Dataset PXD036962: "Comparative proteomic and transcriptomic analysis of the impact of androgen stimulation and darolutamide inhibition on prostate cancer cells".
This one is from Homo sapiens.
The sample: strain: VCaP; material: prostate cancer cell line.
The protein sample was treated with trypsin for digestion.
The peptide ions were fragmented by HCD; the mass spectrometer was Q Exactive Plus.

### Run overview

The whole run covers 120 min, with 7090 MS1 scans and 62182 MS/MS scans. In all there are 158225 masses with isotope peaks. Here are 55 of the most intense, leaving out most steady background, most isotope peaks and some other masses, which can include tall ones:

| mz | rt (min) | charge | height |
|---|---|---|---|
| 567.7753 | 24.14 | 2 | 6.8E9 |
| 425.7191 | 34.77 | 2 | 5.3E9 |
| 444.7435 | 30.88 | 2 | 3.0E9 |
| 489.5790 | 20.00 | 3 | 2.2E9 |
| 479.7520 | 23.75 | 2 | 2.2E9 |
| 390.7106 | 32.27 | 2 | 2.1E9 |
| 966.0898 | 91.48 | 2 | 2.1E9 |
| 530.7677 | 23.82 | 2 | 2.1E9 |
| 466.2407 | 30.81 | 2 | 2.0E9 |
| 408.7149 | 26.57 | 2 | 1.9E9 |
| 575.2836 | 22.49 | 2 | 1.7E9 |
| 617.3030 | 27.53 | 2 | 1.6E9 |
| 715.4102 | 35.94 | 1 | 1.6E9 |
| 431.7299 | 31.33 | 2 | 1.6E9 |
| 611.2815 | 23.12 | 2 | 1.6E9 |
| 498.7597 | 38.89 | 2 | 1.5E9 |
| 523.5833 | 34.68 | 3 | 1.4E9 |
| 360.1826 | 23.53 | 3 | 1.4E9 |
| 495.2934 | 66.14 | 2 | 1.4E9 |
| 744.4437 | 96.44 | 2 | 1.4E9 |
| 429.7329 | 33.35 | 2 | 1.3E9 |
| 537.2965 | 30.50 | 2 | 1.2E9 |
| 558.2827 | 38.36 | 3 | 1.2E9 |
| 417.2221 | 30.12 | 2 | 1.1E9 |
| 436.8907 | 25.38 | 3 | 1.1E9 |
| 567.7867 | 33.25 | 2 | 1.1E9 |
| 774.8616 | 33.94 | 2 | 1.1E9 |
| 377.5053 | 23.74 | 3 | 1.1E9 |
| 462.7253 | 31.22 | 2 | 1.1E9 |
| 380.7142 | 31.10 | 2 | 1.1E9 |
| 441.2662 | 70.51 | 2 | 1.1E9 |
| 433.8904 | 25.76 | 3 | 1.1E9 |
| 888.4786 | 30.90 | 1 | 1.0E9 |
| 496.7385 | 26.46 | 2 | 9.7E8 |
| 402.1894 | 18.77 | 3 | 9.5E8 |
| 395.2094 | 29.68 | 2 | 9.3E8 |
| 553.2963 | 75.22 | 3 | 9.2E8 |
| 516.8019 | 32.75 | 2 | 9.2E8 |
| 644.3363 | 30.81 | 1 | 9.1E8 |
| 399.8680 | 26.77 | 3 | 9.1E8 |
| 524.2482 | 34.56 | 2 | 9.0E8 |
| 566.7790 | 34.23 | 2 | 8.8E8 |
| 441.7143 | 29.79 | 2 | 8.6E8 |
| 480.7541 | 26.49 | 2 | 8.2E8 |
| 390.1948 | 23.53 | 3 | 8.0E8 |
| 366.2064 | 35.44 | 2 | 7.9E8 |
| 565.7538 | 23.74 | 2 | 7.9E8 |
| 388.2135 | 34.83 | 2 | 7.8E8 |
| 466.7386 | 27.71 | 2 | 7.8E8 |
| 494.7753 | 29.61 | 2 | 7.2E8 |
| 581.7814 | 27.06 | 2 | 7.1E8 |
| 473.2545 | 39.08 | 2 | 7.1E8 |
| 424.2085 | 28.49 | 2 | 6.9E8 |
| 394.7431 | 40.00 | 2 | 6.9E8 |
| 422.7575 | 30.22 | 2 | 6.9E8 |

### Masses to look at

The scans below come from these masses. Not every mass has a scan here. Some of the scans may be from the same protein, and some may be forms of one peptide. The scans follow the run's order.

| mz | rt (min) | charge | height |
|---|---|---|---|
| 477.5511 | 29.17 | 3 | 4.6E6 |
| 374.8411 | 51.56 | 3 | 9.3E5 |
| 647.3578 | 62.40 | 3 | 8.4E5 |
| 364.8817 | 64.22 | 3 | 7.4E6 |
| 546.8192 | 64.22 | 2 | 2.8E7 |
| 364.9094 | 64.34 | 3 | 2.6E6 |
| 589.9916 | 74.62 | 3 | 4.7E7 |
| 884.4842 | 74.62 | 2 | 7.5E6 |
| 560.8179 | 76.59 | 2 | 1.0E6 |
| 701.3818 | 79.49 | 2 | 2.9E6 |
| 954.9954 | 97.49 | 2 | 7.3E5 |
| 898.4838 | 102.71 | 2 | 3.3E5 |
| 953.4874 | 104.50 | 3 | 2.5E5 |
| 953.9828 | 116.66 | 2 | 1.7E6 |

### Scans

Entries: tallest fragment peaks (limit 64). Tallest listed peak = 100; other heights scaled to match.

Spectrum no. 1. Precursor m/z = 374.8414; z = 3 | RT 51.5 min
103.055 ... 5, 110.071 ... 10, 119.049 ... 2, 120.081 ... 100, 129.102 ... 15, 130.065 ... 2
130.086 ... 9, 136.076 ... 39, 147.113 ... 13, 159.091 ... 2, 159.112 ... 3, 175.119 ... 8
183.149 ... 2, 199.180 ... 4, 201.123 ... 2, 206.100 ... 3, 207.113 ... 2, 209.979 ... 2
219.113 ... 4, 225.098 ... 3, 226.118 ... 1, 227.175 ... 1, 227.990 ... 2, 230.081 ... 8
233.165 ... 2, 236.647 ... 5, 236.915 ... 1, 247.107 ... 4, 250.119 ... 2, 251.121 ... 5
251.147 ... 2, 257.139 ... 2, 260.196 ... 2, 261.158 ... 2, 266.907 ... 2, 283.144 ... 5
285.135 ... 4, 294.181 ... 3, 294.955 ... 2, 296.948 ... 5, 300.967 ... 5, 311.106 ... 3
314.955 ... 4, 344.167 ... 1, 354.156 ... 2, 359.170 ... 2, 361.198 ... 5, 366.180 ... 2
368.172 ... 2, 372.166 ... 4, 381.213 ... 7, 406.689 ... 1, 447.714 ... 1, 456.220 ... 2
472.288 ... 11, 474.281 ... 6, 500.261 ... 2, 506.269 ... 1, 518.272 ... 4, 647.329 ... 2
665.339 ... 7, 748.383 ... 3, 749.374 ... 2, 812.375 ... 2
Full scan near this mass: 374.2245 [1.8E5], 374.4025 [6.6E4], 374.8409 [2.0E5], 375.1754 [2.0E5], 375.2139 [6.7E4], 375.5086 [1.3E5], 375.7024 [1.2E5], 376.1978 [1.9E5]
Annotated peaks:
147.11: y1
294.18: y2
381.21: y3
518.27: y4
665.34: y5
812.38: y6
406.69: y6^2+
129.10: y1-H2O
130.09: y1-NH3
500.26: y4-H2O
647.33: y5-H2O
283.14: a2
225.10: int(HS)
257.14: int(FH-CO)
285.14: int(FH)
311.11: int(YM(+15.99))
354.16: int(FHS-H2O)
372.17: int(FHS)
110.07: imm. H
120.08: imm. F
136.08: imm. Y
Rank 1: FYM(+15.99)FHSFK
Estimated probability: 99%

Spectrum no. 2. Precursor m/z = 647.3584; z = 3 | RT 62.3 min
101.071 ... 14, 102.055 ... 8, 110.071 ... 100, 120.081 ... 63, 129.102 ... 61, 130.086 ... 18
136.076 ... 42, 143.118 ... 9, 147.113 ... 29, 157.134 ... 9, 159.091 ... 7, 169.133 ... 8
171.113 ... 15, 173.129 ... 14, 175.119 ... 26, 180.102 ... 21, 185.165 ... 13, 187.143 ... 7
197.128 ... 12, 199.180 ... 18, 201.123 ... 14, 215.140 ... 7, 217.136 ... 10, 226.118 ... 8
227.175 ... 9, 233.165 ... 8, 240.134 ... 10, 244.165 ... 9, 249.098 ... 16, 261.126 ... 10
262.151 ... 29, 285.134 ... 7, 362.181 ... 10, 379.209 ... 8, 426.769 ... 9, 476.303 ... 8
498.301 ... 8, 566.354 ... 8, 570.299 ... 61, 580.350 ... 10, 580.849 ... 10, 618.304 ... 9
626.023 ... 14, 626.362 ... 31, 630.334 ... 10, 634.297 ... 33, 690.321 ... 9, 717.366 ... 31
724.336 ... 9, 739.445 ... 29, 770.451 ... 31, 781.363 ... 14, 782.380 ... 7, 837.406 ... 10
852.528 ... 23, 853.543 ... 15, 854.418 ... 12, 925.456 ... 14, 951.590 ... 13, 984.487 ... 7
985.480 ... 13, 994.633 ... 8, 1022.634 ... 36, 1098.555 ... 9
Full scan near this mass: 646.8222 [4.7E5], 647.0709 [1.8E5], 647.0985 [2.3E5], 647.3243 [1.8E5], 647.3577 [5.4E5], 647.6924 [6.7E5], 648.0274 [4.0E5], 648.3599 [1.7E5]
Annotated peaks:
175.12: y1
262.15: y2
634.30: y5
781.36: y6
498.30: b4
626.36: b5
739.45: b6
852.53: b7
426.77: b7^2+
951.59: b8
476.30: b8^2+
1022.63: b9
580.35: b10^2+
570.30: y5-CH4SO
717.37: y6-CH4SO
120.08: b2-NH3^2+
994.63: a9
626.02: precursor-CH4SO^3+
101.07: imm. Q
102.06: imm. E
110.07: imm. H
580.85: b10^2+ 13C
Rank 1: RVLEQLIVAHFPM(+15.99)QSR
Estimated probability: 99%

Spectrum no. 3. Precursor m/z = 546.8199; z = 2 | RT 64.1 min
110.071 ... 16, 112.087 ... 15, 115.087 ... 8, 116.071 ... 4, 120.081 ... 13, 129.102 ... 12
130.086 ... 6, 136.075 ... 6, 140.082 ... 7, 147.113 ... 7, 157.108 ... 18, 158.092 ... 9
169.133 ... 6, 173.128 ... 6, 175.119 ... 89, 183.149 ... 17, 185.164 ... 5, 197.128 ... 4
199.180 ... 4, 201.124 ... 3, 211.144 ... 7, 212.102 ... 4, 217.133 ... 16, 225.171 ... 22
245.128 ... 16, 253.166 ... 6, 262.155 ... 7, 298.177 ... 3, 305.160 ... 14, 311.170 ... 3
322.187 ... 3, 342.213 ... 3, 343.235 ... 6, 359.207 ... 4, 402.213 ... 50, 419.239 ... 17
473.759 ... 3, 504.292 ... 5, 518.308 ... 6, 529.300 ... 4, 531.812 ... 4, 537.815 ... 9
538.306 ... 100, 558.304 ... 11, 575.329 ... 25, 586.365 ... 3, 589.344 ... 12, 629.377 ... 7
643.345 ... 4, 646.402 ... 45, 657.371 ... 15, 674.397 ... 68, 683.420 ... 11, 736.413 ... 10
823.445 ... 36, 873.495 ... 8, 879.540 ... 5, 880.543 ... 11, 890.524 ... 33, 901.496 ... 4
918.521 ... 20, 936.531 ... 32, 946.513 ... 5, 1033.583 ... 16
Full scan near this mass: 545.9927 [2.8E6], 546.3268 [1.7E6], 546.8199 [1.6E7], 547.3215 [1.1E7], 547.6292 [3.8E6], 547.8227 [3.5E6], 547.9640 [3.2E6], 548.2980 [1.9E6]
Annotated peaks:
175.12: y1
322.19: y2
419.24: y3
518.31: y4
589.34: y5
736.41: y6
823.45: y7
936.53: y8
504.29: b4
575.33: b5
674.40: b6
918.52: b8
157.11: y1-H2O
158.09: y1-NH3
305.16: y2-NH3
402.21: y3-NH3
253.17: b2-NH3
558.30: b5-NH3
657.37: b6-NH3
901.50: b8-NH3
646.40: a6
890.52: a8
537.82: precursor-H2O^2+
538.31: precursor-NH3^2+
169.13: int(VP-CO)
173.13: int(LS-CO)
197.13: int(VP)
201.12: int(LS)
217.13: int(PF-CO)
245.13: int(PF)
112.09: imm. R-NH3
120.08: imm. F
Rank 1: RLSFAVPFR
Estimated probability: 99%

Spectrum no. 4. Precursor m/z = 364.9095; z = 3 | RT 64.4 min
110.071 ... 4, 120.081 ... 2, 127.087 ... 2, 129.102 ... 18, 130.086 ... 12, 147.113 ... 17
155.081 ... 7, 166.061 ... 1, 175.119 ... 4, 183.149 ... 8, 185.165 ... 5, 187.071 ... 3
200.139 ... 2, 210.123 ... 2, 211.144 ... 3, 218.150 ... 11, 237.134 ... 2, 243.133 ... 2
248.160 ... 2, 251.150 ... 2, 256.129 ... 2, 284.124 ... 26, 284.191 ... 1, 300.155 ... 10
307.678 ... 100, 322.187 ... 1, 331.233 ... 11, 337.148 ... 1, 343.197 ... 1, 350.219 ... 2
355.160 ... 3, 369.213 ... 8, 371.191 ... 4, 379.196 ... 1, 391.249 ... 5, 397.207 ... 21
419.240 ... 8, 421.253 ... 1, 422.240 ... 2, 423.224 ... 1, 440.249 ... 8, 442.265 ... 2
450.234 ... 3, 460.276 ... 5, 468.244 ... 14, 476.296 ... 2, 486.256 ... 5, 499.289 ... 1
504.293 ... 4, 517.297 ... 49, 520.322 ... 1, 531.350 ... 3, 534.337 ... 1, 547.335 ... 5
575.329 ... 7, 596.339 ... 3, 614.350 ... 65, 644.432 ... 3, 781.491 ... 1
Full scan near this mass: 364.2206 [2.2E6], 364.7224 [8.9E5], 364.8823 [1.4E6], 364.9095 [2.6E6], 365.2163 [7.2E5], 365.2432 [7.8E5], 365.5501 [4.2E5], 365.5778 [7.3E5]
Annotated peaks:
147.11: y1
248.16: y2
531.35: y5
644.43: y6
781.49: y7
391.25: y7^2+
129.10: y1-H2O
130.09: y1-NH3
185.17: a2
110.07: imm. H
Rank 1: VLVHLGLLTK
Estimated probability: 90%

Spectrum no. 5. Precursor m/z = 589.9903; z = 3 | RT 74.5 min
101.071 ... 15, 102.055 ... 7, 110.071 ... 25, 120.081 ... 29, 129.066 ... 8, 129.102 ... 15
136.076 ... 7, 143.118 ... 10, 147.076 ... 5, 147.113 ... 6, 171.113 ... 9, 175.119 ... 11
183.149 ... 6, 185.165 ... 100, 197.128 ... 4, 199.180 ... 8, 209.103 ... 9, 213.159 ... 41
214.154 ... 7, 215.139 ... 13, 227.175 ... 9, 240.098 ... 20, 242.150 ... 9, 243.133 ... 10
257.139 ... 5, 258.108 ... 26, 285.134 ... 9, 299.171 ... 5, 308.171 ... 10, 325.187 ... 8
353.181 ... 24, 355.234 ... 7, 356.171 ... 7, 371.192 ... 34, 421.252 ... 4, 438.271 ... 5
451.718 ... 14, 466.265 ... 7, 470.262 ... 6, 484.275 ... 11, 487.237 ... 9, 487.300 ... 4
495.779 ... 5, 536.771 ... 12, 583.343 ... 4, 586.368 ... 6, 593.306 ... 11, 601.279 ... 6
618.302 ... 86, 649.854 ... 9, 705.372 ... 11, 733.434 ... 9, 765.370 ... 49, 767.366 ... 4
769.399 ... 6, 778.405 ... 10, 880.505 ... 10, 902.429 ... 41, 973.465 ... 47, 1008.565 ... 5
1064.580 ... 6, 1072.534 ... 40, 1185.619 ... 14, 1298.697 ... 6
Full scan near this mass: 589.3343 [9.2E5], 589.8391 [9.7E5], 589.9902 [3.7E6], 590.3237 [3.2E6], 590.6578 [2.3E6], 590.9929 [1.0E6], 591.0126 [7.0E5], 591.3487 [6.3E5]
Annotated peaks:
175.12: y1
618.30: y5
765.37: y6
902.43: y7
451.72: y7^2+
973.47: y8
487.24: y8^2+
1072.53: y9
536.77: y9^2+
1185.62: y10
1298.70: y11
649.85: y11^2+
778.41: y13^2+
213.16: b2
470.26: b4
583.34: b5
601.28: y5-NH3
705.37: y12-NH3^2+
769.40: y13-H2O^2+
185.17: a2
199.18: int(LI-CO)
209.10: int(AH)
214.15: int(QL-CO)
215.14: int(LE-CO)
227.18: int(LI)
240.10: int(EQ-H2O)
242.15: int(QL)
243.13: int(LE)
257.14: int(HF-CO)
258.11: int(EQ)
285.13: int(HF)
308.17: int(VAH)
353.18: int(LEQ-H2O)
355.23: int(QLI)
356.17: int(AHF)
371.19: int(LEQ)
421.25: int(IVAH)
484.28: int(LEQL)
101.07: imm. Q
102.06: imm. E
110.07: imm. H
120.08: imm. F
Rank 1: VLEQLIVAHFPMQSR
Estimated probability: 99%
Probable co-eluting peptide: AVQFFVQALR [z=2] - b2 171.11, b3 299.17, y4 487.30, y5 586.37, b5 593.31, y6 733.43, y7 880.51, y8 1008.57

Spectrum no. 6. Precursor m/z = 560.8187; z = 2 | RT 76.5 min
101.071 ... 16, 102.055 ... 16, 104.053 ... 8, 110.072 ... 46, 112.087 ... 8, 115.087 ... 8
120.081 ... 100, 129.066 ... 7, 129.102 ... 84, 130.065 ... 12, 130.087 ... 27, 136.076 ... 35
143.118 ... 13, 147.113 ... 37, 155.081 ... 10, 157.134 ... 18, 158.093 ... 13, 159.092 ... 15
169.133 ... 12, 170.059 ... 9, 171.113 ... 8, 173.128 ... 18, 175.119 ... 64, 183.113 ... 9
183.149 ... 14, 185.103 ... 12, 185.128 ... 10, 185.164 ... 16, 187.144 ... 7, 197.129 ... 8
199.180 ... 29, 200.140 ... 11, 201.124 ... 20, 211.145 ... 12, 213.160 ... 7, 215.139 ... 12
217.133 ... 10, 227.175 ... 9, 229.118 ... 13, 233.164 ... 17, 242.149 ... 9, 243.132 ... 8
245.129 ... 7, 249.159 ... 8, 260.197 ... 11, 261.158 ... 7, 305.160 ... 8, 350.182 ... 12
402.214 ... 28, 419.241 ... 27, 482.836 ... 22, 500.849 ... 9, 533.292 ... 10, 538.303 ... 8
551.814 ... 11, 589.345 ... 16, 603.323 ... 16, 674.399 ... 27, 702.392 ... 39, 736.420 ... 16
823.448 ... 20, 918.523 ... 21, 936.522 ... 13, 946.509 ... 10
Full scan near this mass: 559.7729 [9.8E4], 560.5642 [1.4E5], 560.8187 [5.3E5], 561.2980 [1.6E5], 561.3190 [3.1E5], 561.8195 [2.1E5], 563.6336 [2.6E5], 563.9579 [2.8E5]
Against scan 3, the neutral mass is about 28.00 Da heavier. The peaks in common include that scan's y1, y3, y5, y6, y7 and y8. Moved by the same mass: that scan's b5 to 603.32, b6 to 702.39, b8 to 946.51.
Annotated peaks:
175.12: y1
419.24: y3
589.35: y5
736.42: y6
823.45: y7
936.52: y8
185.10: b1
603.32: b5
702.39: b6
946.51: b8
158.09: y1-NH3
305.16: y2-NH3
402.21: y3-NH3
918.52: y8-H2O
674.40: a6
551.81: precursor-H2O^2+
112.09: imm. R-NH3
120.08: imm. F
Rank 1: (+27.99)-RLSFAVPFR
Estimated probability: 85%

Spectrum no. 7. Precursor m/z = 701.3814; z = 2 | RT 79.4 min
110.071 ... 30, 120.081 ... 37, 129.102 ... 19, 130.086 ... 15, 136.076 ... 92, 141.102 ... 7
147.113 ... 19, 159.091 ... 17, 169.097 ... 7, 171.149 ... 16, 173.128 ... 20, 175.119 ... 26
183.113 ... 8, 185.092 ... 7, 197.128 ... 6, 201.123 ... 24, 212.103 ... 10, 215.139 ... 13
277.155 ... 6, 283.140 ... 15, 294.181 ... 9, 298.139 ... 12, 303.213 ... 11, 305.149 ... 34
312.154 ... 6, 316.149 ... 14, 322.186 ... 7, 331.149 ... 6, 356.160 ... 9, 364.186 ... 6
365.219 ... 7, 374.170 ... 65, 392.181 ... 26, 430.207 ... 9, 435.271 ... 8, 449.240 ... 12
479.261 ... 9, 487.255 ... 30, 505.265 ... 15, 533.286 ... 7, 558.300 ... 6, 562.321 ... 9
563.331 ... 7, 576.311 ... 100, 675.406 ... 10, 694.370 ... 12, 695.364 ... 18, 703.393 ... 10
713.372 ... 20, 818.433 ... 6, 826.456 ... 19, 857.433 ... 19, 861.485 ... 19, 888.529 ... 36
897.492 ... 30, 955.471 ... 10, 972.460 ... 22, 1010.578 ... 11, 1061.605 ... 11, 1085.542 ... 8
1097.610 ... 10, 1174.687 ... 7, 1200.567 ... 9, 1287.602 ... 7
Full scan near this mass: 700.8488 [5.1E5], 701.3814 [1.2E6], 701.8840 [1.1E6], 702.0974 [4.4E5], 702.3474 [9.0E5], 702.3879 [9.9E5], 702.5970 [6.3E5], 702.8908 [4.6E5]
Annotated peaks:
147.11: y1
294.18: y2
365.22: y3
479.26: y4
713.37: y6
897.49: y8
1010.58: y9
1097.61: y10
305.15: b2
392.18: b3
505.27: b4
129.10: y1-H2O
130.09: y1-NH3
374.17: b3-H2O
487.26: b4-H2O
277.16: a2
364.19: a3
173.13: int(SL-CO)
183.11: int(SL-H2O)
201.12: int(SL)
212.10: int(PN)
283.14: int(PNA)
322.19: int(ALH)
430.21: int(PNAF)
435.27: int(LALH)
110.07: imm. H
120.08: imm. F
136.08: imm. Y
Rank 1: (+27.99)-LYSLALHPNAFK
Estimated probability: 90%

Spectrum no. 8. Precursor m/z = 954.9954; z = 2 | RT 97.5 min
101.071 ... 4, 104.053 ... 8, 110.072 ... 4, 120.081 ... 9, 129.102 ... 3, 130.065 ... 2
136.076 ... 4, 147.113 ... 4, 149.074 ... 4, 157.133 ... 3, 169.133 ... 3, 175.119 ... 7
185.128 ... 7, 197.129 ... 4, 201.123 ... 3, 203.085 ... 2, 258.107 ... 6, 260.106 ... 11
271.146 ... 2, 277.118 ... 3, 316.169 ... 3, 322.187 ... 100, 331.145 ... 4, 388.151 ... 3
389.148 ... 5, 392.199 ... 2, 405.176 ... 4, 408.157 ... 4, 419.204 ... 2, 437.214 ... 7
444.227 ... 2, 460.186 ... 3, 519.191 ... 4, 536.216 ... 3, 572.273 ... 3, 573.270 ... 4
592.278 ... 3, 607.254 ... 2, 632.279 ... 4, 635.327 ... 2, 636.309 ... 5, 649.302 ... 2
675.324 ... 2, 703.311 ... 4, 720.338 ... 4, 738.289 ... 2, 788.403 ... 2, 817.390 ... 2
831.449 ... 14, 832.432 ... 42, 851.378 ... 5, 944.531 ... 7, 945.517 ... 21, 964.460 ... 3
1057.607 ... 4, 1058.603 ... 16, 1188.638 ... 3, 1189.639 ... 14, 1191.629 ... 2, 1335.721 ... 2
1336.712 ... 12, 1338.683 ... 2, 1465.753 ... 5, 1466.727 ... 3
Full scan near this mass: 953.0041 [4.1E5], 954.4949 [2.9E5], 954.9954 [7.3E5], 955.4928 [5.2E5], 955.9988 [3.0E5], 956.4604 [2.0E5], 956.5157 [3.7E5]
Annotated peaks:
175.12: y1
322.19: y2
437.21: y3
636.31: y6
832.43: y8
945.52: y9
1058.60: y10
1189.64: y11
1336.71: y12
1465.75: y13
185.13: b2
316.17: b3
444.23: b4
573.27: b5
720.34: b6
851.38: b7
964.46: b8
419.20: y3-H2O
788.40: y14-H2O^2+
703.31: b6-NH3
157.13: a2
169.13: int(PV-CO)
197.13: int(PV)
203.09: int(AM)
258.11: int(QE)
260.11: int(MQ)
277.12: int(EF)
331.15: int(AMQ)
389.15: int(MQE)
392.20: int(FMI)
405.18: int(QEF)
408.16: int(EFM)
460.19: int(AMQE)
536.22: int(MQEF)
101.07: imm. Q
104.05: imm. M
120.08: imm. F
Rank 1: LAMQEFMILPVGAAN(+0.98)FR
Estimated probability: 99%

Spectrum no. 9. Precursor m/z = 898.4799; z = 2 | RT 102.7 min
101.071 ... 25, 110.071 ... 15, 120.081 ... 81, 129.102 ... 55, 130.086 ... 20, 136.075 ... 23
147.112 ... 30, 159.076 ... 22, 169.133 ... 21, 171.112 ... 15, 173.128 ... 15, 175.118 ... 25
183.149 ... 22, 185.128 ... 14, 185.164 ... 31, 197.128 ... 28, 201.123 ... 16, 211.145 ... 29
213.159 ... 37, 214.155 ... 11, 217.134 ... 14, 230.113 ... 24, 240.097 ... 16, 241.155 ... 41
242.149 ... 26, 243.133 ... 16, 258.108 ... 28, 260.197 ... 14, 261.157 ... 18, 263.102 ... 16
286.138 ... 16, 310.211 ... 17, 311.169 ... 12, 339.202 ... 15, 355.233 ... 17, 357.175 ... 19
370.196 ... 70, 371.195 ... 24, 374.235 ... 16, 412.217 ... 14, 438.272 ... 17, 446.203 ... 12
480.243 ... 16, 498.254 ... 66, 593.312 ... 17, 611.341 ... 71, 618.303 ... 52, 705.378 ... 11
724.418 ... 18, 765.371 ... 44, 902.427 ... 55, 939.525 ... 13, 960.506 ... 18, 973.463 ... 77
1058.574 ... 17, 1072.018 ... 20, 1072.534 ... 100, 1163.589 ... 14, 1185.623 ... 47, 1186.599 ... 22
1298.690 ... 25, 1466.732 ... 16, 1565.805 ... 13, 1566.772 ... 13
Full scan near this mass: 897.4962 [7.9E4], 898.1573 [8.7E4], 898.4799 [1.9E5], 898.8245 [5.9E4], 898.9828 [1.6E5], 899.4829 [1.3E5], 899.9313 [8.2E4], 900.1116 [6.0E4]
Against scan 5, the neutral mass is about 28.00 Da heavier. The peaks in common include scan 5's y1, y5, y6, y7, y8, y9, y10 and y11. Shifted by that mass: scan 5's b2 to 241.16, b4 to 498.25, b5 to 611.34.
Annotated peaks:
175.12: y1
618.30: y5
765.37: y6
902.43: y7
973.46: y8
1072.53: y9
1185.62: y10
593.31: y10^2+
1298.69: y11
241.16: b2
370.20: b3
498.25: b4
611.34: b5
724.42: b6
705.38: y12-NH3^2+
480.24: b4-H2O
213.16: a2
171.11: int(VA)
214.16: int(QL-CO)
230.11: int(EQ-CO)
240.10: int(EQ-H2O)
242.15: int(QL)
243.13: int(LE)
258.11: int(EQ)
355.23: int(QLI)
371.20: int(LEQ)
101.07: imm. Q
110.07: imm. H
120.08: imm. F
Rank 1: (+27.99)-VLEQLIVAHFPMQSR
Estimated probability: 75%

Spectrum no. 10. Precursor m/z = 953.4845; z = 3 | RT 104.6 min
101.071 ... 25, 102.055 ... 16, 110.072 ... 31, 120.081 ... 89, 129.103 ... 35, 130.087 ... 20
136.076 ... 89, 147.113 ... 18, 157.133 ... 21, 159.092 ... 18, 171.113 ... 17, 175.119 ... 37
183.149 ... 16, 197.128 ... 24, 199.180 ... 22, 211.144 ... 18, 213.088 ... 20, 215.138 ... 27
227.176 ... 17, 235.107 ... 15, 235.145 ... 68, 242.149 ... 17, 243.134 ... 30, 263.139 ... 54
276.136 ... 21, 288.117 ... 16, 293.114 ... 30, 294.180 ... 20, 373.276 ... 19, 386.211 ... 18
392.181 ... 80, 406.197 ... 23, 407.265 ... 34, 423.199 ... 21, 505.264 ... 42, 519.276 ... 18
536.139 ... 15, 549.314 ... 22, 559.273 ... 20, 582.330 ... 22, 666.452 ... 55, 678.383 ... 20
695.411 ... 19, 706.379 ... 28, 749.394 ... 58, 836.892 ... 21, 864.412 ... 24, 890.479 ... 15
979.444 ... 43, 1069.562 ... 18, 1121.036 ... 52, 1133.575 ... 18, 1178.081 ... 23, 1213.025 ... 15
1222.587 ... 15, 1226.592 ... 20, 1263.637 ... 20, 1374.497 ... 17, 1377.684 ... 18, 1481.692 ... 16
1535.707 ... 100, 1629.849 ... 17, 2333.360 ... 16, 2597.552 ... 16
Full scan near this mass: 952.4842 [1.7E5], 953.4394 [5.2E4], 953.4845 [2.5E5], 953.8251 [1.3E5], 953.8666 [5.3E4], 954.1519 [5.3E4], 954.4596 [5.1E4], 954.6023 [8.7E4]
Annotated peaks:
175.12: y1
549.31: y4
749.39: y6
864.41: y7
1222.59: y10
1535.71: y13
836.89: y14^2+
979.44: y17^2+
1121.04: y20^2+
263.14: b2
392.18: b3
505.26: b4
235.15: a2
171.11: int(LG)
199.18: int(LL-CO)
215.14: int(EL-CO)
227.18: int(LL)
243.13: int(EL)
293.11: int(YE)
406.20: int(YEL)
423.20: int(GEVH)
102.06: imm. E
110.07: imm. H
120.08: imm. F
136.08: imm. Y
Rank 1: VYELLGLLGEVHPSEMINN(+0.98)AENLFR
Estimated probability: 98%

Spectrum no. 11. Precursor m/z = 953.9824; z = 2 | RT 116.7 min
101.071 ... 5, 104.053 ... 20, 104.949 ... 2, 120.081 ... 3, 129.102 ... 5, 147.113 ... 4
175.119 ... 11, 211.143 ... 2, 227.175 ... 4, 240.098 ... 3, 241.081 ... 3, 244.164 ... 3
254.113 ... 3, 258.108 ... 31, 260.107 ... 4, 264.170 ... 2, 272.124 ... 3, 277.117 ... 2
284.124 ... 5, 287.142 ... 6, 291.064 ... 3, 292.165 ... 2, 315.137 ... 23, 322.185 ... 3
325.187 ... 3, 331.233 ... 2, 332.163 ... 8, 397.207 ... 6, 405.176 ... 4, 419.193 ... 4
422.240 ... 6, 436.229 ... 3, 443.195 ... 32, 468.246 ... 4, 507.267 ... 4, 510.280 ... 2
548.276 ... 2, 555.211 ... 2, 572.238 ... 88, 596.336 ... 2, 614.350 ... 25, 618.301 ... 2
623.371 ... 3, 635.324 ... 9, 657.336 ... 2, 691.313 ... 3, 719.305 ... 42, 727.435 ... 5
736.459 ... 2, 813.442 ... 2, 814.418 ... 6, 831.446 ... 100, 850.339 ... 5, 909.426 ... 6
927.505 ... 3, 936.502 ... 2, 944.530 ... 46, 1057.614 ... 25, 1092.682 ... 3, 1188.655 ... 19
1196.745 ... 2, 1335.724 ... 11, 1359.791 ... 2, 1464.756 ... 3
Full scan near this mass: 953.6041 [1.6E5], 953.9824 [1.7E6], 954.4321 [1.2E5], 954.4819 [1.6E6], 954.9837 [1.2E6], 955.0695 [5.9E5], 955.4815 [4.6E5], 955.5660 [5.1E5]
Annotated peaks:
175.12: y1
322.19: y2
436.23: y3
507.27: y4
635.32: y6
831.45: y8
944.53: y9
1057.61: y10
1188.66: y11
1335.72: y12
1464.76: y13
332.16: b3
443.20: b4
572.24: b5
719.31: b6
850.34: b7
618.30: y6-NH3
814.42: y8-NH3
927.51: y9-NH3
555.21: b5-NH3
691.31: a6
211.14: int(LP)
227.18: int(IL)
241.08: int(Q(-17.03)E)
277.12: int(EF)
325.19: int(PVGA)
104.05: imm. M
120.08: imm. F
Rank 1: LAM(+15.99)Q(-17.03)EFMILPVGAANFR
Estimated probability: 75%

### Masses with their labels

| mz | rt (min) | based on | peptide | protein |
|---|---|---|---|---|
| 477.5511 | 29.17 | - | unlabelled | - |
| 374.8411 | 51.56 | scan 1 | FYM(+15.99)FHSFK | CCNK |
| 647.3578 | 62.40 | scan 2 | RVLEQLIVAHFPM(+15.99)QSR | PRKDC |
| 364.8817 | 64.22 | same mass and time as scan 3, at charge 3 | RLSFAVPFR | PRKDC |
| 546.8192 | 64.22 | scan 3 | RLSFAVPFR | PRKDC |
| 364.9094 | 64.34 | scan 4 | VLVHLGLLTK | MGAT5 |
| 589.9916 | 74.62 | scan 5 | VLEQLIVAHFPMQSR | PRKDC |
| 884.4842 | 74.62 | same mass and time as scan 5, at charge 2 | VLEQLIVAHFPMQSR | PRKDC |
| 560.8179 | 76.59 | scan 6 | (+27.99)-RLSFAVPFR | PRKDC |
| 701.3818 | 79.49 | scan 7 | (+27.99)-LYSLALHPNAFK | PRKDC |
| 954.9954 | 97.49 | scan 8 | LAMQEFMILPVGAAN(+0.98)FR | ENO1 |
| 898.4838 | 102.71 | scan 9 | (+27.99)-VLEQLIVAHFPMQSR (uncertain) | PRKDC, if the peptide is right |
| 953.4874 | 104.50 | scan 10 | VYELLGLLGEVHPSEMINN(+0.98)AENLFR | PRKDC |
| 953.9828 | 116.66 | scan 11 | LAM(+15.99)Q(-17.03)EFMILPVGAANFR (uncertain) | ENO1, if the peptide is right |

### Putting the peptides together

- Scans 2, 3, 5, 6, 7 and 10: 5 peptides of DNA-dependent protein kinase catalytic subunit (PRKDC, P78527). These scans cover residues 174-198, 891-899, 1063-1074 and 1712-1727 of its 4128 residues. Scan 9 may belong here too.